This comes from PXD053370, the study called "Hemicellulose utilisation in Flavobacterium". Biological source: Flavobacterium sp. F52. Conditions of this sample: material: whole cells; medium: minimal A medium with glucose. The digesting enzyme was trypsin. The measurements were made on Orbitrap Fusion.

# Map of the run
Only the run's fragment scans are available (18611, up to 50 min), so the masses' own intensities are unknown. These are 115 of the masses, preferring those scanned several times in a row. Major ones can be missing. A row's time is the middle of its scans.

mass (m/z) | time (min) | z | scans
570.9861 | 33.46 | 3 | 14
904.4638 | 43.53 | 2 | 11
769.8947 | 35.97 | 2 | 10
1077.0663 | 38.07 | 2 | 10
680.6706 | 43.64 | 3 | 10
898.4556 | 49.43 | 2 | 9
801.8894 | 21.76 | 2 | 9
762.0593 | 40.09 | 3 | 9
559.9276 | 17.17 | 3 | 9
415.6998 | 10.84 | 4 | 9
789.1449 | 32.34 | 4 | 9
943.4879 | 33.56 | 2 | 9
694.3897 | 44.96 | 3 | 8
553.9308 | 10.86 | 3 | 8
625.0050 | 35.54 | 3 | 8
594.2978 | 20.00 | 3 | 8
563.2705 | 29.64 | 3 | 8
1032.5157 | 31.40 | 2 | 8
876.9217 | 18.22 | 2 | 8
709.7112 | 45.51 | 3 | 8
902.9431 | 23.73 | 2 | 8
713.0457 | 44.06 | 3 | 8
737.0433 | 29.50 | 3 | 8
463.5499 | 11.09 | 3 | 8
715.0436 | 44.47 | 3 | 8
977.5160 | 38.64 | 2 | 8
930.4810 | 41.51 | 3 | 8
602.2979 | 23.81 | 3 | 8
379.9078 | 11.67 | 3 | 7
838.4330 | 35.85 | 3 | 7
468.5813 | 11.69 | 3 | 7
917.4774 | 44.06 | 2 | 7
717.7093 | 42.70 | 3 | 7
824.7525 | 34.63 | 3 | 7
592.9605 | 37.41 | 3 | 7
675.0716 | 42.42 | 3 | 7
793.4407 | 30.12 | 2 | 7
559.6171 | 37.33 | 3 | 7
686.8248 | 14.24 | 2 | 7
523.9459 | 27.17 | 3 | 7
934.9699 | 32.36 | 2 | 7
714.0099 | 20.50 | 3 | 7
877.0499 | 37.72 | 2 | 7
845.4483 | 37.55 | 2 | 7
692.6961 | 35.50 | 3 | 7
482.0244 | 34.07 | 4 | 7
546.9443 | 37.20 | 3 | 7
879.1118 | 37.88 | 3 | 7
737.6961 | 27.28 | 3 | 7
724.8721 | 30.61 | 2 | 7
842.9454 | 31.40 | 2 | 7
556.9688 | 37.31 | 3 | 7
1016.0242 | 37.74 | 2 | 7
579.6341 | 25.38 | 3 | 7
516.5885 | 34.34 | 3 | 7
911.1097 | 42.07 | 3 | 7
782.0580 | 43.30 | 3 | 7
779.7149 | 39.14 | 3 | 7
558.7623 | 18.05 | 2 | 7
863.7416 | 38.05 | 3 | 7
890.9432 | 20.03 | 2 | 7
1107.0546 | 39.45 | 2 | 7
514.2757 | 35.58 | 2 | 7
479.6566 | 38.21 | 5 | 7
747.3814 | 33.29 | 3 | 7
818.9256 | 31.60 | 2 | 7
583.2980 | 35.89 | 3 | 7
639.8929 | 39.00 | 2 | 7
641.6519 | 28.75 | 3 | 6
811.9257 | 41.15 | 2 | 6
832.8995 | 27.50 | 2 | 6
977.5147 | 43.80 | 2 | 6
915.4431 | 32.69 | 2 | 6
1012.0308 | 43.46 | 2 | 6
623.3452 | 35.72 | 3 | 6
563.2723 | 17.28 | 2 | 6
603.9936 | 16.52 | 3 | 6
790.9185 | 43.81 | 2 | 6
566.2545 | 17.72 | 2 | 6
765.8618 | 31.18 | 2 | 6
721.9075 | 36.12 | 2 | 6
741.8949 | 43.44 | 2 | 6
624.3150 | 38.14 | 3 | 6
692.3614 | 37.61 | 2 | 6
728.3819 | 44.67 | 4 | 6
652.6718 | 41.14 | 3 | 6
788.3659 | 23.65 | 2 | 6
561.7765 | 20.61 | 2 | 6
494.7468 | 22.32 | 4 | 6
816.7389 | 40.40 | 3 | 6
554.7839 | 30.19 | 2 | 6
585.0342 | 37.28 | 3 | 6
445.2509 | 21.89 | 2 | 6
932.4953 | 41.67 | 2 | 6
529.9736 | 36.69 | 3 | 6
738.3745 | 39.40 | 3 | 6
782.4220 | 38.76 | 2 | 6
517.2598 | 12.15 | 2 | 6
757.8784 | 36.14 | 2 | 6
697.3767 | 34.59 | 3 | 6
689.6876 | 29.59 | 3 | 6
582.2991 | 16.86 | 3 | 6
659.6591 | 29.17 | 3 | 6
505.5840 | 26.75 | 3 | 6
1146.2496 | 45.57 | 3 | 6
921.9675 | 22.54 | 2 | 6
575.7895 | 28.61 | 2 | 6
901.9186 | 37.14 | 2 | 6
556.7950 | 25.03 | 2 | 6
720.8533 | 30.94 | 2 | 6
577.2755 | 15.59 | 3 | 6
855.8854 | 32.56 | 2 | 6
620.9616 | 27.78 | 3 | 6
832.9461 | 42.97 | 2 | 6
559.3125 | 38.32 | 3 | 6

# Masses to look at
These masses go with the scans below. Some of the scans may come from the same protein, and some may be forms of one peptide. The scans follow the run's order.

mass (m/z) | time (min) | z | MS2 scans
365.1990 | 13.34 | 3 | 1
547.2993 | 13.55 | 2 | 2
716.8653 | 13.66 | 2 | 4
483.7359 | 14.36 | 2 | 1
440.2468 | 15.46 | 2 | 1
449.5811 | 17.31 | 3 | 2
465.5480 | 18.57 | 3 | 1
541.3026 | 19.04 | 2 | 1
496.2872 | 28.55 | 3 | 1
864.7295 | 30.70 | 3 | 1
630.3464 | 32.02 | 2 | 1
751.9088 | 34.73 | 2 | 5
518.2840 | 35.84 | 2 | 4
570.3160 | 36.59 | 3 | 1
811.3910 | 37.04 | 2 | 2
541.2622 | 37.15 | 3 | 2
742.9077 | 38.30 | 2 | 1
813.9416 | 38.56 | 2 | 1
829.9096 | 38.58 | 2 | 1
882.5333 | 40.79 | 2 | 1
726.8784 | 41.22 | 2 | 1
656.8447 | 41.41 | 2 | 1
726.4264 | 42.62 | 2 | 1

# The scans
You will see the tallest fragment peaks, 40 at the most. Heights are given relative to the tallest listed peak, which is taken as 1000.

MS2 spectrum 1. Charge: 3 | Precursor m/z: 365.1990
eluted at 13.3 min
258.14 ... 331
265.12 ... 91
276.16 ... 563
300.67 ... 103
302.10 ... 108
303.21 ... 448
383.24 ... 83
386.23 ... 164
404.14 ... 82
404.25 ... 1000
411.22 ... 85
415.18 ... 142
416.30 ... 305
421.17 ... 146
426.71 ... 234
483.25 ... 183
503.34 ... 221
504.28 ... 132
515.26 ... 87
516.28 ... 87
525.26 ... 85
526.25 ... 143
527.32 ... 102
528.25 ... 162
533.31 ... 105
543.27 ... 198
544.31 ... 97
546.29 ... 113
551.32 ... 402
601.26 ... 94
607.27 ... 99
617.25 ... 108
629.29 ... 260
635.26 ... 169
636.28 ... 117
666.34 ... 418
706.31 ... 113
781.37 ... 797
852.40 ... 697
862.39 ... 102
Interpretation: KLADDFKEK
Assignment confidence: 0.99
Assignments:
258.14 ... 331 (y2-H2O)
265.12 ... 91 (n/a)
276.16 ... 563 (y4 2+)
300.67 ... 103 (n/a)
302.10 ... 108 (internal ADD)
303.21 ... 448 (n/a)
383.24 ... 83 (n/a)
386.23 ... 164 (y3-H2O)
404.14 ... 82 (n/a)
404.25 ... 1000 (y3)
411.22 ... 85 (b4-NH3)
415.18 ... 142 (internal LADD)
416.30 ... 305 (n/a)
421.17 ... 146 (n/a)
426.71 ... 234 (y7 2+)
483.25 ... 183 (y8 2+)
503.34 ... 221 (n/a)
504.28 ... 132 (n/a)
515.26 ... 87 (n/a)
516.28 ... 87 (n/a)
525.26 ... 85 (b5-H2O)
526.25 ... 143 (b5-NH3)
527.32 ... 102 (n/a)
528.25 ... 162 (n/a)
533.31 ... 105 (y4-H2O)
543.27 ... 198 (b5)
544.31 ... 97 (n/a)
546.29 ... 113 (n/a)
551.32 ... 402 (y4)
601.26 ... 94 (n/a)
607.27 ... 99 (n/a)
617.25 ... 108 (n/a)
629.29 ... 260 (n/a)
635.26 ... 169 (n/a)
636.28 ... 117 (n/a)
666.34 ... 418 (y5)
706.31 ... 113 (n/a)
781.37 ... 797 (y6)
852.40 ... 697 (y7)
862.39 ... 102 (n/a)

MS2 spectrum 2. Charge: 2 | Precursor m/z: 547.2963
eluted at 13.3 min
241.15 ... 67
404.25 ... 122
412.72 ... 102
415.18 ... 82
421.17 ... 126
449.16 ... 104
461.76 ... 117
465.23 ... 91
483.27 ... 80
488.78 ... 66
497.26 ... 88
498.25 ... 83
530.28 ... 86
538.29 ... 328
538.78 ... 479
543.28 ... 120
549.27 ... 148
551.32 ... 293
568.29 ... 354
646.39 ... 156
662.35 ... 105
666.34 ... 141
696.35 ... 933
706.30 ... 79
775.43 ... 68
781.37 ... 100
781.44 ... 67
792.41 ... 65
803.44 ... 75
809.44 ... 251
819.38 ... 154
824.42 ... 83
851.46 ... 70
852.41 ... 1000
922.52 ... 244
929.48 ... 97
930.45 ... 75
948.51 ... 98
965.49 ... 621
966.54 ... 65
The same neutral mass as scan 1, in a different charge state and at about the same time. Shared peaks include scan 1's b5, y3, y4, y5, y6 and y7.
Interpretation: KLADDFKEK
Assignment confidence: 0.99
Assignments:
241.15 ... 67 (n/a)
404.25 ... 122 (y3)
412.72 ... 102 (n/a)
415.18 ... 82 (internal LADD)
421.17 ... 126 (n/a)
449.16 ... 104 (internal ADDF)
461.76 ... 117 (n/a)
465.23 ... 91 (b8-H2O 2+)
483.27 ... 80 (n/a)
488.78 ... 66 (n/a)
497.26 ... 88 (n/a)
498.25 ... 83 (n/a)
530.28 ... 86 (n/a)
538.29 ... 328 (p-H2O 2+)
538.78 ... 479 (p-NH3 2+)
543.28 ... 120 (b5)
549.27 ... 148 (n/a)
551.32 ... 293 (y4)
568.29 ... 354 (n/a)
646.39 ... 156 (n/a)
662.35 ... 105 (n/a)
666.34 ... 141 (y5)
696.35 ... 933 (n/a)
706.30 ... 79 (n/a)
775.43 ... 68 (n/a)
781.37 ... 100 (y6)
781.44 ... 67 (n/a)
792.41 ... 65 (n/a)
803.44 ... 75 (n/a)
809.44 ... 251 (n/a)
819.38 ... 154 (n/a)
824.42 ... 83 (n/a)
851.46 ... 70 (n/a)
852.41 ... 1000 (y7)
922.52 ... 244 (n/a)
929.48 ... 97 (b8-H2O)
930.45 ... 75 (b8-NH3)
948.51 ... 98 (n/a)
965.49 ... 621 (y8)
966.54 ... 65 (n/a)

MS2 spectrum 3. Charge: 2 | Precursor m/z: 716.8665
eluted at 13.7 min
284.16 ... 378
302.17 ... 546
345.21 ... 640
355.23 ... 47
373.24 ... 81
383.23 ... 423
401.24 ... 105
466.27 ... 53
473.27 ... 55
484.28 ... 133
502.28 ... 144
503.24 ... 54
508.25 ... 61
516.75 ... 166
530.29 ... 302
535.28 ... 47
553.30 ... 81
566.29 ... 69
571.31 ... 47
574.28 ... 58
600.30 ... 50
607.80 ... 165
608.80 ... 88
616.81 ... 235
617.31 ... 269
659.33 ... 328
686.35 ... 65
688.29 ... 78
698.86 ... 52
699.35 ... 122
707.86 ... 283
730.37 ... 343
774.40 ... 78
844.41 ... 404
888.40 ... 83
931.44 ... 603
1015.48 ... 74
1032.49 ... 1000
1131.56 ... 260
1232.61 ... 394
Interpretation: TVTVTSNAEGQPTK
Assignment confidence: 0.99
Assignments:
284.16 ... 378 (b3-H2O)
302.17 ... 546 (b3)
345.21 ... 640 (y3)
355.23 ... 47 (n/a)
373.24 ... 81 (a4)
383.23 ... 423 (b4-H2O)
401.24 ... 105 (b4)
466.27 ... 53 (n/a)
473.27 ... 55 (y4)
484.28 ... 133 (b5-H2O)
502.28 ... 144 (b5)
503.24 ... 54 (n/a)
508.25 ... 61 (n/a)
516.75 ... 166 (y10 2+)
530.29 ... 302 (y5)
535.28 ... 47 (n/a)
553.30 ... 81 (n/a)
566.29 ... 69 (y11 2+)
571.31 ... 47 (b6-H2O)
574.28 ... 58 (n/a)
600.30 ... 50 (n/a)
607.80 ... 165 (y12-H2O 2+)
608.80 ... 88 (n/a)
616.81 ... 235 (y12 2+)
617.31 ... 269 (y12 2+ M+1)
659.33 ... 328 (y6)
686.35 ... 65 (n/a)
688.29 ... 78 (n/a)
698.86 ... 52 (n/a)
699.35 ... 122 (n/a)
707.86 ... 283 (p-H2O 2+)
730.37 ... 343 (y7)
774.40 ... 78 (b8)
844.41 ... 404 (y8)
888.40 ... 83 (n/a)
931.44 ... 603 (y9)
1015.48 ... 74 (n/a)
1032.49 ... 1000 (y10)
1131.56 ... 260 (y11)
1232.61 ... 394 (y12)

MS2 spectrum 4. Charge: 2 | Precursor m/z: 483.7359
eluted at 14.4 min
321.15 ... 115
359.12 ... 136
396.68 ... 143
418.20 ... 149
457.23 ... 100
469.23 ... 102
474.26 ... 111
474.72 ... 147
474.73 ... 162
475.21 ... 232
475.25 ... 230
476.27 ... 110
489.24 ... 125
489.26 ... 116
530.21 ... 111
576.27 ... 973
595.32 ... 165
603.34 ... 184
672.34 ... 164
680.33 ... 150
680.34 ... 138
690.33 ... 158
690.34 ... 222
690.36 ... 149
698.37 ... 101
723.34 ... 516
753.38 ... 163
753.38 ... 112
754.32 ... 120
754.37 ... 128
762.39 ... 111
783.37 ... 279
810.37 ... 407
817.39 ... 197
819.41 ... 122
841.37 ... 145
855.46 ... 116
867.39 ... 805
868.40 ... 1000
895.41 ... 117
Interpretation: VGSFSAENR
Assignment confidence: 0.99
Assignments:
321.15 ... 115 (n/a)
359.12 ... 136 (n/a)
396.68 ... 143 (y7-H2O 2+)
418.20 ... 149 (y3)
457.23 ... 100 (n/a)
469.23 ... 102 (n/a)
474.26 ... 111 (n/a)
474.72 ... 147 (n/a)
474.73 ... 162 (p-H2O 2+)
475.21 ... 232 (p-NH3 2+)
475.25 ... 230 (n/a)
476.27 ... 110 (n/a)
489.24 ... 125 (y4)
489.26 ... 116 (n/a)
530.21 ... 111 (n/a)
576.27 ... 973 (y5)
595.32 ... 165 (n/a)
603.34 ... 184 (n/a)
672.34 ... 164 (n/a)
680.33 ... 150 (n/a)
680.34 ... 138 (n/a)
690.33 ... 158 (n/a)
690.34 ... 222 (n/a)
690.36 ... 149 (n/a)
698.37 ... 101 (n/a)
723.34 ... 516 (y6)
753.38 ... 163 (n/a)
753.38 ... 112 (n/a)
754.32 ... 120 (n/a)
754.37 ... 128 (n/a)
762.39 ... 111 (n/a)
783.37 ... 279 (n/a)
810.37 ... 407 (y7)
817.39 ... 197 (n/a)
819.41 ... 122 (n/a)
841.37 ... 145 (n/a)
855.46 ... 116 (n/a)
867.39 ... 805 (y8)
868.40 ... 1000 (n/a)
895.41 ... 117 (n/a)

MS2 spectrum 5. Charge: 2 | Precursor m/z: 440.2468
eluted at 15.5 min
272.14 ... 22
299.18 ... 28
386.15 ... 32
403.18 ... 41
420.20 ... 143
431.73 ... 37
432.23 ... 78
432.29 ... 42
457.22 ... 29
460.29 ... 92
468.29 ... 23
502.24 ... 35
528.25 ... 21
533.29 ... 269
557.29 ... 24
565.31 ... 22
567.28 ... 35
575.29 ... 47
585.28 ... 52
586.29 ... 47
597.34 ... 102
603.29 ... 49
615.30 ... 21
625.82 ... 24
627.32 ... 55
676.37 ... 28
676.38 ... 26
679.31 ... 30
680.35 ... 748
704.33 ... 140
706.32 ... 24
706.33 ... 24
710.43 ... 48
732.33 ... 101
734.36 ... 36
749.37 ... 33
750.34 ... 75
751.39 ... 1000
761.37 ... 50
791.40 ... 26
Interpretation: KAFIMNR
Assignment confidence: 0.99
Assignments:
272.14 ... 22 (y2-NH3)
299.18 ... 28 (n/a)
386.15 ... 32 (n/a)
403.18 ... 41 (y3-NH3)
420.20 ... 143 (y3)
431.73 ... 37 (p-NH3 2+)
432.23 ... 78 (n/a)
432.29 ... 42 (a4)
457.22 ... 29 (n/a)
460.29 ... 92 (b4)
468.29 ... 23 (n/a)
502.24 ... 35 (n/a)
528.25 ... 21 (n/a)
533.29 ... 269 (y4)
557.29 ... 24 (n/a)
565.31 ... 22 (n/a)
567.28 ... 35 (n/a)
575.29 ... 47 (n/a)
585.28 ... 52 (n/a)
586.29 ... 47 (n/a)
597.34 ... 102 (n/a)
603.29 ... 49 (n/a)
615.30 ... 21 (n/a)
625.82 ... 24 (n/a)
627.32 ... 55 (n/a)
676.37 ... 28 (n/a)
676.38 ... 26 (n/a)
679.31 ... 30 (n/a)
680.35 ... 748 (y5)
704.33 ... 140 (n/a)
706.32 ... 24 (n/a)
706.33 ... 24 (n/a)
710.43 ... 48 (n/a)
732.33 ... 101 (n/a)
734.36 ... 36 (y6-NH3)
749.37 ... 33 (n/a)
750.34 ... 75 (n/a)
751.39 ... 1000 (y6)
761.37 ... 50 (n/a)
791.40 ... 26 (n/a)

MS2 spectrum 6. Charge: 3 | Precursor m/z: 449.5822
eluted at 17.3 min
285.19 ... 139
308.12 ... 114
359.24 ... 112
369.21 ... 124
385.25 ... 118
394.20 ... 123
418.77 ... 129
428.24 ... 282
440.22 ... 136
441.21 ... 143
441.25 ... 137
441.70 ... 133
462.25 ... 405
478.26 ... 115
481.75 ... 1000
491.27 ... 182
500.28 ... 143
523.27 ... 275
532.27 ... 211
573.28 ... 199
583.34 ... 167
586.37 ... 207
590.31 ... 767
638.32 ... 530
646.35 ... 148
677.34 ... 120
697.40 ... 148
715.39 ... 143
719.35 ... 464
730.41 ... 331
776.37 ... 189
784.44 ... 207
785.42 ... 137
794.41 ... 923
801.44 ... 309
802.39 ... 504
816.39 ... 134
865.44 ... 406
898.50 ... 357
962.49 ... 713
Interpretation: VALTPAGVSEM[+15.9949]KK
Assignment confidence: 0.90
Assignments:
285.19 ... 139 (n/a)
308.12 ... 114 (n/a)
359.24 ... 112 (n/a)
369.21 ... 124 (n/a)
385.25 ... 118 (b4)
394.20 ... 123 (n/a)
418.77 ... 129 (n/a)
428.24 ... 282 (n/a)
440.22 ... 136 (n/a)
441.21 ... 143 (n/a)
441.25 ... 137 (n/a)
441.70 ... 133 (n/a)
462.25 ... 405 (n/a)
478.26 ... 115 (n/a)
481.75 ... 1000 (y9 2+)
491.27 ... 182 (n/a)
500.28 ... 143 (y10-CH4SO 2+)
523.27 ... 275 (y10-H2O 2+)
532.27 ... 211 (y10 2+)
573.28 ... 199 (n/a)
583.34 ... 167 (n/a)
586.37 ... 207 (n/a)
590.31 ... 767 (n/a)
638.32 ... 530 (y5)
646.35 ... 148 (n/a)
677.34 ... 120 (n/a)
697.40 ... 148 (n/a)
715.39 ... 143 (n/a)
719.35 ... 464 (n/a)
730.41 ... 331 (n/a)
776.37 ... 189 (n/a)
784.44 ... 207 (n/a)
785.42 ... 137 (n/a)
794.41 ... 923 (y7)
801.44 ... 309 (y8-CH4SO)
802.39 ... 504 (n/a)
816.39 ... 134 (n/a)
865.44 ... 406 (y8)
898.50 ... 357 (y9-CH4SO)
962.49 ... 713 (y9)

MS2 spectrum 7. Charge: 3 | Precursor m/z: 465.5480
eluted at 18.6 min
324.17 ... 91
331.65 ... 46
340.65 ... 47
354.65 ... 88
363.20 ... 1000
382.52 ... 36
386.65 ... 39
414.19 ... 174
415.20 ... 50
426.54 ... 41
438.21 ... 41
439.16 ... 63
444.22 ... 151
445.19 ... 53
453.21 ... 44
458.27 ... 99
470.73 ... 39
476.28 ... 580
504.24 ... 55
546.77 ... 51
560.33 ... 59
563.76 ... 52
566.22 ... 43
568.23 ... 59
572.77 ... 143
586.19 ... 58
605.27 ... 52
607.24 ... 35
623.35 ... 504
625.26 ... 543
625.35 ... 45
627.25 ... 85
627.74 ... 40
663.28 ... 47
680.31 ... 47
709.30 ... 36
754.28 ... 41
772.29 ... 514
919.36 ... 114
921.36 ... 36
Interpretation: SVHEDGM[+15.9949]FLTSR
Assignment confidence: 0.99
Assignments:
324.17 ... 91 (b3)
331.65 ... 46 (n/a)
340.65 ... 47 (n/a)
354.65 ... 88 (n/a)
363.20 ... 1000 (y3)
382.52 ... 36 (n/a)
386.65 ... 39 (b7 2+)
414.19 ... 174 (n/a)
415.20 ... 50 (n/a)
426.54 ... 41 (n/a)
438.21 ... 41 (n/a)
439.16 ... 63 (n/a)
444.22 ... 151 (p-CH4SO 3+)
445.19 ... 53 (n/a)
453.21 ... 44 (b4)
458.27 ... 99 (y4-H2O)
470.73 ... 39 (n/a)
476.28 ... 580 (y4)
504.24 ... 55 (n/a)
546.77 ... 51 (n/a)
560.33 ... 59 (n/a)
563.76 ... 52 (n/a)
566.22 ... 43 (n/a)
568.23 ... 59 (b5)
572.77 ... 143 (n/a)
586.19 ... 58 (n/a)
605.27 ... 52 (n/a)
607.24 ... 35 (b6-H2O)
623.35 ... 504 (y5)
625.26 ... 543 (b6)
625.35 ... 45 (n/a)
627.25 ... 85 (n/a)
627.74 ... 40 (n/a)
663.28 ... 47 (n/a)
680.31 ... 47 (n/a)
709.30 ... 36 (n/a)
754.28 ... 41 (b7-H2O)
772.29 ... 514 (b7)
919.36 ... 114 (b8)
921.36 ... 36 (n/a)

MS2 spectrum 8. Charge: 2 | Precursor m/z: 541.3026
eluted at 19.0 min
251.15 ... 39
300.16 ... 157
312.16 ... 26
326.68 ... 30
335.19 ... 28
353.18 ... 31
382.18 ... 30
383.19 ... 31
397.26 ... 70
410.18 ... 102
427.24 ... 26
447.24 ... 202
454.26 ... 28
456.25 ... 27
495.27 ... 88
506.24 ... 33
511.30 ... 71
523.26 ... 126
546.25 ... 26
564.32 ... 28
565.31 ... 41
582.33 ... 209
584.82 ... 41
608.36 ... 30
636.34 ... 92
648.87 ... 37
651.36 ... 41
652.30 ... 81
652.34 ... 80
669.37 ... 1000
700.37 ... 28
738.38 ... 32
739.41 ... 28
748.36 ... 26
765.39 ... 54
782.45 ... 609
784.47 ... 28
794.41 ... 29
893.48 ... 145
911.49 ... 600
Interpretation: GIEISANHLK
Assignment confidence: 0.99
Assignments:
251.15 ... 39 (internal HL)
300.16 ... 157 (b3)
312.16 ... 26 (n/a)
326.68 ... 30 (n/a)
335.19 ... 28 (y6 2+)
353.18 ... 31 (n/a)
382.18 ... 30 (n/a)
383.19 ... 31 (n/a)
397.26 ... 70 (y3)
410.18 ... 102 (internal SANH)
427.24 ... 26 (n/a)
447.24 ... 202 (y8-H2O 2+)
454.26 ... 28 (n/a)
456.25 ... 27 (y8 2+)
495.27 ... 88 (n/a)
506.24 ... 33 (n/a)
511.30 ... 71 (y4)
523.26 ... 126 (n/a)
546.25 ... 26 (n/a)
564.32 ... 28 (n/a)
565.31 ... 41 (y5-NH3)
582.33 ... 209 (y5)
584.82 ... 41 (n/a)
608.36 ... 30 (n/a)
636.34 ... 92 (n/a)
648.87 ... 37 (n/a)
651.36 ... 41 (y6-H2O)
652.30 ... 81 (n/a)
652.34 ... 80 (y6-NH3)
669.37 ... 1000 (y6)
700.37 ... 28 (n/a)
738.38 ... 32 (n/a)
739.41 ... 28 (n/a)
748.36 ... 26 (n/a)
765.39 ... 54 (n/a)
782.45 ... 609 (y7)
784.47 ... 28 (n/a)
794.41 ... 29 (n/a)
893.48 ... 145 (y8-H2O)
911.49 ... 600 (y8)

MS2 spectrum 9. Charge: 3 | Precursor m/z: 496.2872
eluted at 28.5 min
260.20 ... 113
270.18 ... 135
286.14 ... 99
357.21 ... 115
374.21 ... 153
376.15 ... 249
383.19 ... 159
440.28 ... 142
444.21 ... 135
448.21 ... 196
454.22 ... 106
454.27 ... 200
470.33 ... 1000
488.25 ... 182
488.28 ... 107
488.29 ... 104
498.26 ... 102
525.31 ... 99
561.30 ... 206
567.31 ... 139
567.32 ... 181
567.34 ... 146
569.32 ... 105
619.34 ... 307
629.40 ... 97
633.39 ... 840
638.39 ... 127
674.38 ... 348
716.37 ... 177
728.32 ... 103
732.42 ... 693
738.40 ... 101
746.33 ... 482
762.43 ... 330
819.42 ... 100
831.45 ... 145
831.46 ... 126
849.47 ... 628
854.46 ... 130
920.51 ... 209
Interpretation: VKEPIASEYPLIK
Assignment confidence: 0.99
Assignments:
260.20 ... 113 (n/a)
270.18 ... 135 (n/a)
286.14 ... 99 (n/a)
357.21 ... 115 (b3)
374.21 ... 153 (internal YPL)
376.15 ... 249 (n/a)
383.19 ... 159 (n/a)
440.28 ... 142 (n/a)
444.21 ... 135 (n/a)
448.21 ... 196 (n/a)
454.22 ... 106 (n/a)
454.27 ... 200 (b4)
470.33 ... 1000 (y4)
488.25 ... 182 (n/a)
488.28 ... 107 (n/a)
488.29 ... 104 (n/a)
498.26 ... 102 (internal PIASE)
525.31 ... 99 (n/a)
561.30 ... 206 (n/a)
567.31 ... 139 (n/a)
567.32 ... 181 (n/a)
567.34 ... 146 (b5)
569.32 ... 105 (n/a)
619.34 ... 307 (n/a)
629.40 ... 97 (n/a)
633.39 ... 840 (y5)
638.39 ... 127 (b6)
674.38 ... 348 (n/a)
716.37 ... 177 (n/a)
728.32 ... 103 (n/a)
732.42 ... 693 (n/a)
738.40 ... 101 (n/a)
746.33 ... 482 (n/a)
762.43 ... 330 (y6)
819.42 ... 100 (n/a)
831.45 ... 145 (n/a)
831.46 ... 126 (y7-H2O)
849.47 ... 628 (y7)
854.46 ... 130 (b8)
920.51 ... 209 (y8)

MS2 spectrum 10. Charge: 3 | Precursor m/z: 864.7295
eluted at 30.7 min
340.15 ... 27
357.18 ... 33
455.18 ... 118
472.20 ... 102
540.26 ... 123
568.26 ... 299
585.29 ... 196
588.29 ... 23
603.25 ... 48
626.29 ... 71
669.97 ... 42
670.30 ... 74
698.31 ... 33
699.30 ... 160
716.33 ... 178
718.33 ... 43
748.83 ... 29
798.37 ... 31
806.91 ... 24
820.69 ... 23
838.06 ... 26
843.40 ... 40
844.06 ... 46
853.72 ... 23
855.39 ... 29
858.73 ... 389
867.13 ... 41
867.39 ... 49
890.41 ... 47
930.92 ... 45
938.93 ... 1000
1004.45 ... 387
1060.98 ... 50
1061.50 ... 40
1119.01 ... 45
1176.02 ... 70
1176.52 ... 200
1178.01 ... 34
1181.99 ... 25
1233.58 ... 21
Interpretation: QLDDIMPANVNTEM[+15.9949]SNHYNITR
Assignment confidence: 0.90
Assignments:
340.15 ... 27 (b3-NH3)
357.18 ... 33 (b3)
455.18 ... 118 (b4-NH3)
472.20 ... 102 (b4)
540.26 ... 123 (n/a)
568.26 ... 299 (b5-NH3)
585.29 ... 196 (b5)
588.29 ... 23 (n/a)
603.25 ... 48 (n/a)
626.29 ... 71 (n/a)
669.97 ... 42 (n/a)
670.30 ... 74 (n/a)
698.31 ... 33 (b6-H2O)
699.30 ... 160 (b6-NH3)
716.33 ... 178 (b6)
718.33 ... 43 (n/a)
748.83 ... 29 (n/a)
798.37 ... 31 (n/a)
806.91 ... 24 (n/a)
820.69 ... 23 (n/a)
838.06 ... 26 (n/a)
843.40 ... 40 (p-CH4SO 3+)
844.06 ... 46 (n/a)
853.72 ... 23 (n/a)
855.39 ... 29 (n/a)
858.73 ... 389 (p-H2O 3+)
867.13 ... 41 (n/a)
867.39 ... 49 (b8-NH3)
890.41 ... 47 (y15 2+)
930.92 ... 45 (n/a)
938.93 ... 1000 (y16 2+)
1004.45 ... 387 (y17 2+)
1060.98 ... 50 (n/a)
1061.50 ... 40 (n/a)
1119.01 ... 45 (n/a)
1176.02 ... 70 (y20 2+)
1176.52 ... 200 (n/a)
1178.01 ... 34 (n/a)
1181.99 ... 25 (n/a)
1233.58 ... 21 (n/a)

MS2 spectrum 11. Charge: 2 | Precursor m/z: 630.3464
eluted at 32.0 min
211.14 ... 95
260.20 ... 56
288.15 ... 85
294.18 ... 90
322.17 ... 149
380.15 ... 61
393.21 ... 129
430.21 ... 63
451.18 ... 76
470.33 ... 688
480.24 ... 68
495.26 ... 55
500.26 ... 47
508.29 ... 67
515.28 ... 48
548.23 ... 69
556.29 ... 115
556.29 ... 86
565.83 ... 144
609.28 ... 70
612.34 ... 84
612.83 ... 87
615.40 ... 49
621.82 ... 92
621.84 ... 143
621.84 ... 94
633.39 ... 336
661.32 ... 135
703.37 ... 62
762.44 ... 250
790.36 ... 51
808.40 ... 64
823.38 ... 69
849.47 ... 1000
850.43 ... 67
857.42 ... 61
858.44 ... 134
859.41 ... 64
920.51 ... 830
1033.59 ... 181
Compared with scan 9, this peptide measures about 227.16 Da lighter. Shared peaks include scan 9's y4, y5, y6, y7 and y8.
Interpretation: EPIASEYPLIK
Assignment confidence: 0.99
Assignments:
211.14 ... 95 (internal PI)
260.20 ... 56 (y2)
288.15 ... 85 (n/a)
294.18 ... 90 (n/a)
322.17 ... 149 (b3-H2O)
380.15 ... 61 (internal SEY)
393.21 ... 129 (b4-H2O)
430.21 ... 63 (n/a)
451.18 ... 76 (internal ASEY)
470.33 ... 688 (y4)
480.24 ... 68 (b5-H2O)
495.26 ... 55 (n/a)
500.26 ... 47 (n/a)
508.29 ... 67 (y9-H2O 2+)
515.28 ... 48 (n/a)
548.23 ... 69 (n/a)
556.29 ... 115 (n/a)
556.29 ... 86 (n/a)
565.83 ... 144 (y10 2+)
609.28 ... 70 (b6-H2O)
612.34 ... 84 (n/a)
612.83 ... 87 (n/a)
615.40 ... 49 (n/a)
621.82 ... 92 (n/a)
621.84 ... 143 (p-NH3 2+)
621.84 ... 94 (n/a)
633.39 ... 336 (y5)
661.32 ... 135 (internal PIASEY)
703.37 ... 62 (n/a)
762.44 ... 250 (y6)
790.36 ... 51 (b7)
808.40 ... 64 (n/a)
823.38 ... 69 (n/a)
849.47 ... 1000 (y7)
850.43 ... 67 (n/a)
857.42 ... 61 (n/a)
858.44 ... 134 (n/a)
859.41 ... 64 (n/a)
920.51 ... 830 (y8)
1033.59 ... 181 (y9)

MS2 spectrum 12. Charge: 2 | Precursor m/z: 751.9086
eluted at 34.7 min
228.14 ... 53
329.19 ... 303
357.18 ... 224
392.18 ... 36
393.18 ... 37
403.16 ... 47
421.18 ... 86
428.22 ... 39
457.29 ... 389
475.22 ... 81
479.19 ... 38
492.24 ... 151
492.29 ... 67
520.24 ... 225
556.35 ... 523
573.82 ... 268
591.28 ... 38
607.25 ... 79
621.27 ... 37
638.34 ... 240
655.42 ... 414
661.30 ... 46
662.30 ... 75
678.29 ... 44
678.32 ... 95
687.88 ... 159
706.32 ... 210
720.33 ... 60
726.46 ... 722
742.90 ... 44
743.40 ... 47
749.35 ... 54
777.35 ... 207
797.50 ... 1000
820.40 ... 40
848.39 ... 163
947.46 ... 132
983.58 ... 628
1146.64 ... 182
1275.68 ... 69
Interpretation: GAVEYWAAVVKPGR
Assignment confidence: 0.99
Assignments:
228.14 ... 53 (b3)
329.19 ... 303 (y3)
357.18 ... 224 (b4)
392.18 ... 36 (internal VEY)
393.18 ... 37 (n/a)
403.16 ... 47 (n/a)
421.18 ... 86 (n/a)
428.22 ... 39 (n/a)
457.29 ... 389 (y4)
475.22 ... 81 (n/a)
479.19 ... 38 (internal EYW)
492.24 ... 151 (a5)
492.29 ... 67 (y9 2+)
520.24 ... 225 (b5)
556.35 ... 523 (y5)
573.82 ... 268 (y10 2+)
591.28 ... 38 (n/a)
607.25 ... 79 (n/a)
621.27 ... 37 (n/a)
638.34 ... 240 (y11 2+)
655.42 ... 414 (y6)
661.30 ... 46 (n/a)
662.30 ... 75 (n/a)
678.29 ... 44 (n/a)
678.32 ... 95 (a6)
687.88 ... 159 (y12 2+)
706.32 ... 210 (b6)
720.33 ... 60 (n/a)
726.46 ... 722 (y7)
742.90 ... 44 (p-H2O 2+)
743.40 ... 47 (p-H2O 2+ M+1)
749.35 ... 54 (n/a)
777.35 ... 207 (b7)
797.50 ... 1000 (y8)
820.40 ... 40 (a8)
848.39 ... 163 (b8)
947.46 ... 132 (b9)
983.58 ... 628 (y9)
1146.64 ... 182 (y10)
1275.68 ... 69 (y11)

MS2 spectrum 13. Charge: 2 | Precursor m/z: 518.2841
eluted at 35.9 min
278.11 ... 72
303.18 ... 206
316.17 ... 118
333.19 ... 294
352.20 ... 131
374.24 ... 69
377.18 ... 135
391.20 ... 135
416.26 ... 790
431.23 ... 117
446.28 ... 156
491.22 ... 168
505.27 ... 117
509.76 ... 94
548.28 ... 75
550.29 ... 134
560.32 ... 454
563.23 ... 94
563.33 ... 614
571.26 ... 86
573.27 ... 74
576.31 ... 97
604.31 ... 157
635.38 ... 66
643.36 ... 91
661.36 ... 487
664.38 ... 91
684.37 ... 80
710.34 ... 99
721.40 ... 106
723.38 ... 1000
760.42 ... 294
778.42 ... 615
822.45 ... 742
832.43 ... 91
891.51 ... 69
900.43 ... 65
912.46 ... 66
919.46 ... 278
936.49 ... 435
Interpretation: VNVYNLWK
Assignment confidence: 0.99
Assignments:
278.11 ... 72 (n/a)
303.18 ... 206 (n/a)
316.17 ... 118 (y2-NH3)
333.19 ... 294 (y2)
352.20 ... 131 (n/a)
374.24 ... 69 (n/a)
377.18 ... 135 (internal NVY)
391.20 ... 135 (internal YNL)
416.26 ... 790 (n/a)
431.23 ... 117 (n/a)
446.28 ... 156 (y3)
491.22 ... 168 (internal NVYN)
505.27 ... 117 (n/a)
509.76 ... 94 (n/a)
548.28 ... 75 (n/a)
550.29 ... 134 (n/a)
560.32 ... 454 (y4)
563.23 ... 94 (n/a)
563.33 ... 614 (n/a)
571.26 ... 86 (n/a)
573.27 ... 74 (b5-NH3)
576.31 ... 97 (n/a)
604.31 ... 157 (n/a)
635.38 ... 66 (n/a)
643.36 ... 91 (n/a)
661.36 ... 487 (n/a)
664.38 ... 91 (n/a)
684.37 ... 80 (n/a)
710.34 ... 99 (n/a)
721.40 ... 106 (n/a)
723.38 ... 1000 (y5)
760.42 ... 294 (n/a)
778.42 ... 615 (n/a)
822.45 ... 742 (y6)
832.43 ... 91 (n/a)
891.51 ... 69 (n/a)
900.43 ... 65 (n/a)
912.46 ... 66 (n/a)
919.46 ... 278 (y7-NH3)
936.49 ... 435 (y7)

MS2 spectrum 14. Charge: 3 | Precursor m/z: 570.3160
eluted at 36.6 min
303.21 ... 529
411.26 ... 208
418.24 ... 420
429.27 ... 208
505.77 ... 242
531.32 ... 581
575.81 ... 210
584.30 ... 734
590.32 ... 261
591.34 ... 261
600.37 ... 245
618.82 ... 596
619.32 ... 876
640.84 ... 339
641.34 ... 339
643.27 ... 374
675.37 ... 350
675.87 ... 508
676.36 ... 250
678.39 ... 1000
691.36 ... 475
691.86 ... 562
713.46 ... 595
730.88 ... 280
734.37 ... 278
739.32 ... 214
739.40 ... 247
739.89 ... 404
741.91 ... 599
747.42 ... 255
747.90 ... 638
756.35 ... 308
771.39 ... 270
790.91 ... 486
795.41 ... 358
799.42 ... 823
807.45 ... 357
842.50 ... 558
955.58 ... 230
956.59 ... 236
Interpretation: TILTLGTFDGVHIGHK
Assignment confidence: 0.90
Assignments:
303.21 ... 529 (n/a)
411.26 ... 208 (b4-H2O)
418.24 ... 420 (n/a)
429.27 ... 208 (b4)
505.77 ... 242 (n/a)
531.32 ... 581 (n/a)
575.81 ... 210 (n/a)
584.30 ... 734 (y11 2+)
590.32 ... 261 (n/a)
591.34 ... 261 (y5)
600.37 ... 245 (n/a)
618.82 ... 596 (n/a)
619.32 ... 876 (b12-H2O 2+)
640.84 ... 339 (y12 2+)
641.34 ... 339 (y12 2+ M+1)
643.27 ... 374 (n/a)
675.37 ... 350 (n/a)
675.87 ... 508 (b13-H2O 2+)
676.36 ... 250 (n/a)
678.39 ... 1000 (n/a)
691.36 ... 475 (y13 2+)
691.86 ... 562 (y13 2+ M+1)
713.46 ... 595 (n/a)
730.88 ... 280 (n/a)
734.37 ... 278 (n/a)
739.32 ... 214 (n/a)
739.40 ... 247 (n/a)
739.89 ... 404 (n/a)
741.91 ... 599 (n/a)
747.42 ... 255 (y7)
747.90 ... 638 (y14 2+)
756.35 ... 308 (n/a)
771.39 ... 270 (n/a)
790.91 ... 486 (n/a)
795.41 ... 358 (n/a)
799.42 ... 823 (n/a)
807.45 ... 357 (n/a)
842.50 ... 558 (n/a)
955.58 ... 230 (n/a)
956.59 ... 236 (n/a)

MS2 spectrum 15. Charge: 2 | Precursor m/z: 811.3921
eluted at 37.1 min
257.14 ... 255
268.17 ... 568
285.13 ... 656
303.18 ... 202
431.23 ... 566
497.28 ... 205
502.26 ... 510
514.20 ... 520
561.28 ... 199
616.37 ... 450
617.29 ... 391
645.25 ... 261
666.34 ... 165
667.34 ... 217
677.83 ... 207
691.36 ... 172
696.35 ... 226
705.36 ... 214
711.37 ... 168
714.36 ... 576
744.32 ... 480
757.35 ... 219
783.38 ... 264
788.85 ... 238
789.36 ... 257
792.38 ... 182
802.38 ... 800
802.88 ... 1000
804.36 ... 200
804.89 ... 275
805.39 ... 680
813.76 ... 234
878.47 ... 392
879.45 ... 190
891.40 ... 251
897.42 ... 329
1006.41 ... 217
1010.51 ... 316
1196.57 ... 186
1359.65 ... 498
Interpretation: HFNDMVFDTVIQR
Assignment confidence: 0.99
Assignments:
257.14 ... 255 (a2)
268.17 ... 568 (n/a)
285.13 ... 656 (b2)
303.18 ... 202 (y2)
431.23 ... 566 (y7-NH3 2+)
497.28 ... 205 (n/a)
502.26 ... 510 (n/a)
514.20 ... 520 (b4)
561.28 ... 199 (n/a)
616.37 ... 450 (y5)
617.29 ... 391 (n/a)
645.25 ... 261 (b5)
666.34 ... 165 (n/a)
667.34 ... 217 (n/a)
677.83 ... 207 (n/a)
691.36 ... 172 (n/a)
696.35 ... 226 (n/a)
705.36 ... 214 (n/a)
711.37 ... 168 (n/a)
714.36 ... 576 (n/a)
744.32 ... 480 (b6)
757.35 ... 219 (n/a)
783.38 ... 264 (n/a)
788.85 ... 238 (n/a)
789.36 ... 257 (n/a)
792.38 ... 182 (n/a)
802.38 ... 800 (p-H2O 2+)
802.88 ... 1000 (p-NH3 2+)
804.36 ... 200 (n/a)
804.89 ... 275 (n/a)
805.39 ... 680 (n/a)
813.76 ... 234 (n/a)
878.47 ... 392 (y7)
879.45 ... 190 (n/a)
891.40 ... 251 (n/a)
897.42 ... 329 (n/a)
1006.41 ... 217 (b8)
1010.51 ... 316 (n/a)
1196.57 ... 186 (n/a)
1359.65 ... 498 (n/a)

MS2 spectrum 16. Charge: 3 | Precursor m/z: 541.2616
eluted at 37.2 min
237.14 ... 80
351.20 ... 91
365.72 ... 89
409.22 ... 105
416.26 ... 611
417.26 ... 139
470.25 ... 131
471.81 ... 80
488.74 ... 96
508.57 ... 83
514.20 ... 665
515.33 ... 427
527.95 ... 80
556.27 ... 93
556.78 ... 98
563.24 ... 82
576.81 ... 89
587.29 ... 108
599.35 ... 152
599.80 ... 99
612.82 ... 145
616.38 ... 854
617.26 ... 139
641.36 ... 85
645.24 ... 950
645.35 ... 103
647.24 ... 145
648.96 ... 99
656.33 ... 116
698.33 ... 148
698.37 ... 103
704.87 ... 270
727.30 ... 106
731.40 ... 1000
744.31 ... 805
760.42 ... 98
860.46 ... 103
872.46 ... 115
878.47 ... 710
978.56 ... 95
The same neutral mass as scan 15, in a different charge state and at about the same time. Shared peaks include scan 15's b4, b5, b6, y5 and y7.
Interpretation: HFNDMVFDTVIQR
Assignment confidence: 0.99
Assignments:
237.14 ... 80 (n/a)
351.20 ... 91 (n/a)
365.72 ... 89 (n/a)
409.22 ... 105 (n/a)
416.26 ... 611 (y3)
417.26 ... 139 (n/a)
470.25 ... 131 (n/a)
471.81 ... 80 (n/a)
488.74 ... 96 (n/a)
508.57 ... 83 (n/a)
514.20 ... 665 (b4)
515.33 ... 427 (y4)
527.95 ... 80 (n/a)
556.27 ... 93 (n/a)
556.78 ... 98 (n/a)
563.24 ... 82 (n/a)
576.81 ... 89 (n/a)
587.29 ... 108 (n/a)
599.35 ... 152 (y5-NH3)
599.80 ... 99 (n/a)
612.82 ... 145 (n/a)
616.38 ... 854 (y5)
617.26 ... 139 (n/a)
641.36 ... 85 (n/a)
645.24 ... 950 (b5)
645.35 ... 103 (n/a)
647.24 ... 145 (n/a)
648.96 ... 99 (n/a)
656.33 ... 116 (n/a)
698.33 ... 148 (n/a)
698.37 ... 103 (n/a)
704.87 ... 270 (n/a)
727.30 ... 106 (n/a)
731.40 ... 1000 (y6)
744.31 ... 805 (b6)
760.42 ... 98 (n/a)
860.46 ... 103 (y7-H2O)
872.46 ... 115 (n/a)
878.47 ... 710 (y7)
978.56 ... 95 (n/a)

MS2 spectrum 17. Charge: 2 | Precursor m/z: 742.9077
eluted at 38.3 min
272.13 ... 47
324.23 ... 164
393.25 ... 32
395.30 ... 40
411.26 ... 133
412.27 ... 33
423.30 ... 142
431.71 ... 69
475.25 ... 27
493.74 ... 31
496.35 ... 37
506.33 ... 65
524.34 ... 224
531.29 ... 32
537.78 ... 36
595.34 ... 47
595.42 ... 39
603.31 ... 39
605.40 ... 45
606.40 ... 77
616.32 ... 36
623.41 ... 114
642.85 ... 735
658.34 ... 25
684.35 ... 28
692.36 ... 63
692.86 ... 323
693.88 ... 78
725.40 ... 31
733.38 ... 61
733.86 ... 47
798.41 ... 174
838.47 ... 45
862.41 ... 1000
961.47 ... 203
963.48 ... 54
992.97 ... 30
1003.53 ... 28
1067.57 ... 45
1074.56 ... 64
Interpretation: SLPLLVPM[+15.9949]SEVAGR
Assignment confidence: 0.90
Assignments:
272.13 ... 47 (n/a)
324.23 ... 164 (internal LPL)
393.25 ... 32 (b4-H2O)
395.30 ... 40 (n/a)
411.26 ... 133 (b4)
412.27 ... 33 (n/a)
423.30 ... 142 (internal PLLV)
431.71 ... 69 (y8 2+)
475.25 ... 27 (n/a)
493.74 ... 31 (n/a)
496.35 ... 37 (a5)
506.33 ... 65 (b5-H2O)
524.34 ... 224 (b5)
531.29 ... 32 (y5)
537.78 ... 36 (y10 2+)
595.34 ... 47 (n/a)
595.42 ... 39 (a6)
603.31 ... 39 (n/a)
605.40 ... 45 (b6-H2O)
606.40 ... 77 (n/a)
616.32 ... 36 (n/a)
623.41 ... 114 (b6)
642.85 ... 735 (y12 2+)
658.34 ... 25 (n/a)
684.35 ... 28 (n/a)
692.36 ... 63 (n/a)
692.86 ... 323 (n/a)
693.88 ... 78 (n/a)
725.40 ... 31 (n/a)
733.38 ... 61 (n/a)
733.86 ... 47 (n/a)
798.41 ... 174 (y8-CH4SO)
838.47 ... 45 (n/a)
862.41 ... 1000 (y8)
961.47 ... 203 (y9)
963.48 ... 54 (n/a)
992.97 ... 30 (n/a)
1003.53 ... 28 (n/a)
1067.57 ... 45 (n/a)
1074.56 ... 64 (y10)

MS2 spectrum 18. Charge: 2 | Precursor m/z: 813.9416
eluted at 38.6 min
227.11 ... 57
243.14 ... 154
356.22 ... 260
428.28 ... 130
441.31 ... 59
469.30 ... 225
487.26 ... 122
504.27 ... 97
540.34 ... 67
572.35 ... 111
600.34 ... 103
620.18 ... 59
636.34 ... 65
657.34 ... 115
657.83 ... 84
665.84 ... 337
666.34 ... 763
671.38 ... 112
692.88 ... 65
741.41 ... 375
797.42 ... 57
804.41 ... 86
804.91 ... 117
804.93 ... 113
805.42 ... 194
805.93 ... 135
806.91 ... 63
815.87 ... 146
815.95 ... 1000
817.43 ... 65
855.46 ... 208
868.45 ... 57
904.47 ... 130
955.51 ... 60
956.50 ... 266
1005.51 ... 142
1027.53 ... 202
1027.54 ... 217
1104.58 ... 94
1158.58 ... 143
Interpretation: IELLMATNPESPIAK
Assignment confidence: 0.99
Assignments:
227.11 ... 57 (n/a)
243.14 ... 154 (b2)
356.22 ... 260 (b3)
428.28 ... 130 (y4)
441.31 ... 59 (a4)
469.30 ... 225 (b4)
487.26 ... 122 (internal ELLM)
504.27 ... 97 (n/a)
540.34 ... 67 (n/a)
572.35 ... 111 (n/a)
600.34 ... 103 (b5)
620.18 ... 59 (n/a)
636.34 ... 65 (y12 2+)
657.34 ... 115 (n/a)
657.83 ... 84 (n/a)
665.84 ... 337 (n/a)
666.34 ... 763 (n/a)
671.38 ... 112 (b6)
692.88 ... 65 (y13 2+)
741.41 ... 375 (y7)
797.42 ... 57 (n/a)
804.41 ... 86 (n/a)
804.91 ... 117 (n/a)
804.93 ... 113 (p-H2O 2+)
805.42 ... 194 (p-NH3 2+)
805.93 ... 135 (n/a)
806.91 ... 63 (n/a)
815.87 ... 146 (n/a)
815.95 ... 1000 (n/a)
817.43 ... 65 (n/a)
855.46 ... 208 (y8)
868.45 ... 57 (b8-H2O)
904.47 ... 130 (n/a)
955.51 ... 60 (n/a)
956.50 ... 266 (y9)
1005.51 ... 142 (n/a)
1027.53 ... 202 (n/a)
1027.54 ... 217 (y10)
1104.58 ... 94 (n/a)
1158.58 ... 143 (y11)

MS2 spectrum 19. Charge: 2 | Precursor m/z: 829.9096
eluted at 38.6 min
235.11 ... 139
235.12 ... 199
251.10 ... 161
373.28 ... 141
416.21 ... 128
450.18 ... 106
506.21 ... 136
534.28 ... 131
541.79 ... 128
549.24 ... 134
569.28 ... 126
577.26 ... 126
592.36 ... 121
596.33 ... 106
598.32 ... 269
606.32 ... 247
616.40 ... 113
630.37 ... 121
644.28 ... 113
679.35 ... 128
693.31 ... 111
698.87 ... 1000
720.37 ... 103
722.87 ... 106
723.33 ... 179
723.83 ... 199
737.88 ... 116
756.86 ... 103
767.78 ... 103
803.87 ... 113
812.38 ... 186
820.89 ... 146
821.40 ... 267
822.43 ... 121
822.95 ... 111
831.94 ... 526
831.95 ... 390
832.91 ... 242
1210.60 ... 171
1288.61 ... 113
Interpretation: DFWGAQDSHLEIIK
Assignment confidence: 0.90
Assignments:
235.11 ... 139 (a2)
235.12 ... 199 (n/a)
251.10 ... 161 (n/a)
373.28 ... 141 (y3)
416.21 ... 128 (n/a)
450.18 ... 106 (n/a)
506.21 ... 136 (b4)
534.28 ... 131 (n/a)
541.79 ... 128 (y9 2+)
549.24 ... 134 (n/a)
569.28 ... 126 (n/a)
577.26 ... 126 (n/a)
592.36 ... 121 (n/a)
596.33 ... 106 (n/a)
598.32 ... 269 (n/a)
606.32 ... 247 (n/a)
616.40 ... 113 (n/a)
630.37 ... 121 (n/a)
644.28 ... 113 (n/a)
679.35 ... 128 (n/a)
693.31 ... 111 (n/a)
698.87 ... 1000 (y12 2+)
720.37 ... 103 (n/a)
722.87 ... 106 (n/a)
723.33 ... 179 (n/a)
723.83 ... 199 (n/a)
737.88 ... 116 (n/a)
756.86 ... 103 (b13 2+)
767.78 ... 103 (n/a)
803.87 ... 113 (n/a)
812.38 ... 186 (n/a)
820.89 ... 146 (n/a)
821.40 ... 267 (p-NH3 2+)
822.43 ... 121 (n/a)
822.95 ... 111 (n/a)
831.94 ... 526 (n/a)
831.95 ... 390 (n/a)
832.91 ... 242 (n/a)
1210.60 ... 171 (n/a)
1288.61 ... 113 (n/a)

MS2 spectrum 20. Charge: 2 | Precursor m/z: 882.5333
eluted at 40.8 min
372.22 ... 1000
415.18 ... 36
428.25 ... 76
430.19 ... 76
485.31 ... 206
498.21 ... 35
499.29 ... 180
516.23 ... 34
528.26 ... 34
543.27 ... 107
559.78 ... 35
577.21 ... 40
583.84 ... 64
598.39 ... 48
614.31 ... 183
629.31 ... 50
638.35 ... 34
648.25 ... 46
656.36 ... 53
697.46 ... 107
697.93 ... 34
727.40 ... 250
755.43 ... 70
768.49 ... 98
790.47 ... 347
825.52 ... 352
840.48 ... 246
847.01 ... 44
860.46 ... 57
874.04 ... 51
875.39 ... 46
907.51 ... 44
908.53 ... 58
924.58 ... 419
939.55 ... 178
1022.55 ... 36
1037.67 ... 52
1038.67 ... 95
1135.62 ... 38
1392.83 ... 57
Interpretation: AIKDADLIVGAVLIPGAK
Assignment confidence: 0.99
Assignments:
372.22 ... 1000 (y4)
415.18 ... 36 (internal DADL)
428.25 ... 76 (b4)
430.19 ... 76 (internal KDAD)
485.31 ... 206 (y5)
498.21 ... 35 (n/a)
499.29 ... 180 (b5)
516.23 ... 34 (n/a)
528.26 ... 34 (n/a)
543.27 ... 107 (n/a)
559.78 ... 35 (n/a)
577.21 ... 40 (n/a)
583.84 ... 64 (b12 2+)
598.39 ... 48 (y6)
614.31 ... 183 (b6)
629.31 ... 50 (n/a)
638.35 ... 34 (n/a)
648.25 ... 46 (n/a)
656.36 ... 53 (n/a)
697.46 ... 107 (y7)
697.93 ... 34 (n/a)
727.40 ... 250 (b7)
755.43 ... 70 (n/a)
768.49 ... 98 (y8)
790.47 ... 347 (y16 2+)
825.52 ... 352 (y9)
840.48 ... 246 (b8)
847.01 ... 44 (y17 2+)
860.46 ... 57 (n/a)
874.04 ... 51 (n/a)
875.39 ... 46 (n/a)
907.51 ... 44 (n/a)
908.53 ... 58 (n/a)
924.58 ... 419 (y10)
939.55 ... 178 (b9)
1022.55 ... 36 (n/a)
1037.67 ... 52 (y11)
1038.67 ... 95 (n/a)
1135.62 ... 38 (n/a)
1392.83 ... 57 (b14)

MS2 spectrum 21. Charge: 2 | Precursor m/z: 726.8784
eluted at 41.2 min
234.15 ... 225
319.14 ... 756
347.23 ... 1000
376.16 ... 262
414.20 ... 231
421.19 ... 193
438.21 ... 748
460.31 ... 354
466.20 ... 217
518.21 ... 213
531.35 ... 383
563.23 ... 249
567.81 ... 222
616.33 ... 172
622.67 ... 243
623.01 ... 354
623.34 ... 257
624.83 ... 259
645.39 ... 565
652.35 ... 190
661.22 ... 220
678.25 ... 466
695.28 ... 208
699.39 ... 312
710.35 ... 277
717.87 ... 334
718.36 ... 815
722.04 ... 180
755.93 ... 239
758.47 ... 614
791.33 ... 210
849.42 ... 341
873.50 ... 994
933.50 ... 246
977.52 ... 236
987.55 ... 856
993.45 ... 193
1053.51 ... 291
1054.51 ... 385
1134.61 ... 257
Interpretation: FGNFNDLNAILSK
Assignment confidence: 0.99
Assignments:
234.15 ... 225 (y2)
319.14 ... 756 (b3)
347.23 ... 1000 (y3)
376.16 ... 262 (internal NFN)
414.20 ... 231 (internal DLNA)
421.19 ... 193 (n/a)
438.21 ... 748 (a4)
460.31 ... 354 (y4)
466.20 ... 217 (b4)
518.21 ... 213 (n/a)
531.35 ... 383 (y5)
563.23 ... 249 (b5-NH3)
567.81 ... 222 (y10 2+)
616.33 ... 172 (y11-NH3 2+)
622.67 ... 243 (n/a)
623.01 ... 354 (n/a)
623.34 ... 257 (n/a)
624.83 ... 259 (y11 2+)
645.39 ... 565 (y6)
652.35 ... 190 (n/a)
661.22 ... 220 (n/a)
678.25 ... 466 (b6-NH3)
695.28 ... 208 (b6)
699.39 ... 312 (n/a)
710.35 ... 277 (n/a)
717.87 ... 334 (p-H2O 2+)
718.36 ... 815 (p-NH3 2+)
722.04 ... 180 (n/a)
755.93 ... 239 (n/a)
758.47 ... 614 (y7)
791.33 ... 210 (b7-NH3)
849.42 ... 341 (n/a)
873.50 ... 994 (y8)
933.50 ... 246 (n/a)
977.52 ... 236 (n/a)
987.55 ... 856 (y9)
993.45 ... 193 (b9)
1053.51 ... 291 (n/a)
1054.51 ... 385 (n/a)
1134.61 ... 257 (y10)

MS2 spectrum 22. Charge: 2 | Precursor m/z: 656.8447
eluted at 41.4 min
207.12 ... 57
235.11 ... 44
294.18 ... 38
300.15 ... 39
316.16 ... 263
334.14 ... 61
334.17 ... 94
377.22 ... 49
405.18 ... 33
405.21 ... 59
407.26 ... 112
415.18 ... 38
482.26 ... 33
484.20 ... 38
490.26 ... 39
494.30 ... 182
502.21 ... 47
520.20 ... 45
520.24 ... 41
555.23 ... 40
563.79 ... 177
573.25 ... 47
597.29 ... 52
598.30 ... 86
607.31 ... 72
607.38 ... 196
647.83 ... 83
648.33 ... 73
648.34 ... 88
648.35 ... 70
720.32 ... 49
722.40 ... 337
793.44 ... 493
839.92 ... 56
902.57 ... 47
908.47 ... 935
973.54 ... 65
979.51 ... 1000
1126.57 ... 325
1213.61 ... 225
Interpretation: VSFADADLSLFK
Assignment confidence: 0.98
Assignments:
207.12 ... 57 (n/a)
235.11 ... 44 (n/a)
294.18 ... 38 (y2)
300.15 ... 39 (internal ADL)
316.16 ... 263 (b3-H2O)
334.14 ... 61 (internal FAD)
334.17 ... 94 (b3)
377.22 ... 49 (a4)
405.18 ... 33 (internal FADA)
405.21 ... 59 (b4)
407.26 ... 112 (y3)
415.18 ... 38 (internal DADL)
482.26 ... 33 (n/a)
484.20 ... 38 (n/a)
490.26 ... 39 (y9 2+)
494.30 ... 182 (y4)
502.21 ... 47 (n/a)
520.20 ... 45 (n/a)
520.24 ... 41 (b5)
555.23 ... 40 (n/a)
563.79 ... 177 (y10 2+)
573.25 ... 47 (n/a)
597.29 ... 52 (n/a)
598.30 ... 86 (y11-H2O 2+)
607.31 ... 72 (y11 2+)
607.38 ... 196 (y5)
647.83 ... 83 (p-H2O 2+)
648.33 ... 73 (p-NH3 2+)
648.34 ... 88 (p-H2O 2+ M+1)
648.35 ... 70 (n/a)
720.32 ... 49 (n/a)
722.40 ... 337 (y6)
793.44 ... 493 (y7)
839.92 ... 56 (n/a)
902.57 ... 47 (n/a)
908.47 ... 935 (y8)
973.54 ... 65 (n/a)
979.51 ... 1000 (y9)
1126.57 ... 325 (y10)
1213.61 ... 225 (y11)

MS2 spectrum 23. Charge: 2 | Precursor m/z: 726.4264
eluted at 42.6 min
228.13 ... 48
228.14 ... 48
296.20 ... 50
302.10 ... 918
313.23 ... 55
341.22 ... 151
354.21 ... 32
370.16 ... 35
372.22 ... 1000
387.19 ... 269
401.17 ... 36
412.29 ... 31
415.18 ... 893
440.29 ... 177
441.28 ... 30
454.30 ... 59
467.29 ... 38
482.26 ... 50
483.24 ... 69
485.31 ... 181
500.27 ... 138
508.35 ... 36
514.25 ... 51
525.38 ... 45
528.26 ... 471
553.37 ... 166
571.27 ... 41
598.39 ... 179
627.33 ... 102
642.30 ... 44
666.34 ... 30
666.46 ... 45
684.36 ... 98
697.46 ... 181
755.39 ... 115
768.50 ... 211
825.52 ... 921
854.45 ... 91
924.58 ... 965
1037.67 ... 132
Compared with scan 20, the neutral mass is about 312.21 Da lighter. Recurring here: scan 20's y4, y5, y6, y7, y8, y9, y10 and y11. Shifted by that mass: that scan's b6 to 302.10 (b3 here), b7 to 415.18 (b4 here), b8 to 528.26 (b5 here), b9 to 627.33 (b6 here).
Interpretation: DADLIVGAVLIPGAK
Assignment confidence: 0.99
Assignments:
228.13 ... 48 (internal VGA)
228.14 ... 48 (n/a)
296.20 ... 50 (n/a)
302.10 ... 918 (b3)
313.23 ... 55 (n/a)
341.22 ... 151 (internal IVGA)
354.21 ... 32 (y4-H2O)
370.16 ... 35 (n/a)
372.22 ... 1000 (y4)
387.19 ... 269 (a4)
401.17 ... 36 (n/a)
412.29 ... 31 (n/a)
415.18 ... 893 (b4)
440.29 ... 177 (n/a)
441.28 ... 30 (n/a)
454.30 ... 59 (n/a)
467.29 ... 38 (n/a)
482.26 ... 50 (n/a)
483.24 ... 69 (n/a)
485.31 ... 181 (y5)
500.27 ... 138 (a5)
508.35 ... 36 (n/a)
514.25 ... 51 (n/a)
525.38 ... 45 (n/a)
528.26 ... 471 (b5)
553.37 ... 166 (n/a)
571.27 ... 41 (n/a)
598.39 ... 179 (y6)
627.33 ... 102 (b6)
642.30 ... 44 (n/a)
666.34 ... 30 (b7-H2O)
666.46 ... 45 (n/a)
684.36 ... 98 (b7)
697.46 ... 181 (y7)
755.39 ... 115 (b8)
768.50 ... 211 (y8)
825.52 ... 921 (y9)
854.45 ... 91 (b9)
924.58 ... 965 (y10)
1037.67 ... 132 (y11)

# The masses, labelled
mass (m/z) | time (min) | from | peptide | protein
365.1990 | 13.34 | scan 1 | KLADDFKEK | -
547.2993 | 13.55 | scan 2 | KLADDFKEK | -
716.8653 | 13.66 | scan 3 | TVTVTSNAEGQPTK | DUF1573 domain containing protein (A0A444VTK1)
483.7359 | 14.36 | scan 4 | VGSFSAENR | -
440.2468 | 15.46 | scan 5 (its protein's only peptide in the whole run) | KAFIMNR | NADH-quinone oxidoreductase subunit L (A0AA94JQB6) (rests on one peptide)
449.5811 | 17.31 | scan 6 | VALTPAGVSEM[+15.9949]KK | Alanine dehydrogenase (A0ABY0LWC5)
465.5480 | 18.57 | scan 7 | SVHEDGM[+15.9949]FLTSR | rplP
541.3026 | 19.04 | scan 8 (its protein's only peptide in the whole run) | GIEISANHLK | Uncharacterized domain 1-containing protein (A0ABY0LTM8) (rests on one peptide)
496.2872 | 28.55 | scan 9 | VKEPIASEYPLIK | Alanine dehydrogenase (A0ABY0LWC5)
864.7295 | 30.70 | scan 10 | QLDDIMPANVNTEM[+15.9949]SNHYNITR | Alanine dehydrogenase (A0ABY0LWC5)
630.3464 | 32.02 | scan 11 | EPIASEYPLIK | Alanine dehydrogenase (A0ABY0LWC5)
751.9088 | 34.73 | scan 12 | GAVEYWAAVVKPGR | rplP
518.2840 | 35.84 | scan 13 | VNVYNLWK | -
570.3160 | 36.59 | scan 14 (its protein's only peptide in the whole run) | TILTLGTFDGVHIGHK | Riboflavin biosynthesis protein (A0ABY0LDN4) (rests on one peptide)
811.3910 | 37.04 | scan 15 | HFNDMVFDTVIQR | soj
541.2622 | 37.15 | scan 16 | HFNDMVFDTVIQR | soj
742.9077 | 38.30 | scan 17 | SLPLLVPM[+15.9949]SEVAGR | Alanine dehydrogenase (A0ABY0LWC5)
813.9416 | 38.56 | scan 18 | IELLMATNPESPIAK | -
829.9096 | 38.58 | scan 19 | DFWGAQDSHLEIIK | -
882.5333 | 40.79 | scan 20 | AIKDADLIVGAVLIPGAK | Alanine dehydrogenase (A0ABY0LWC5)
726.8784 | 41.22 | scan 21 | FGNFNDLNAILSK | -
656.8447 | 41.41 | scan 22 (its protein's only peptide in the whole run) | VSFADADLSLFK | Uncharacterized protein (A0A246G8U4) (rests on one peptide)
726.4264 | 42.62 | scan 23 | DADLIVGAVLIPGAK | Alanine dehydrogenase (A0ABY0LWC5)

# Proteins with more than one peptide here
- Scans 6, 9, 10, 11, 17, 20 and 23: 7 peptides of Alanine dehydrogenase (SAMN02927916_3103, A0ABY0LWC5, Flavobacterium anhuiense). These scans cover residues 16-28, 74-86, 126-139 and 206-245 of its 372 residues.
- Scans 7 and 12: 2 peptides of Large ribosomal subunit protein uL16 (rplP, A0A1G5J900, Flavobacterium anhuiense). These scans cover residues 36-47 and 90-103 of its 141 residues.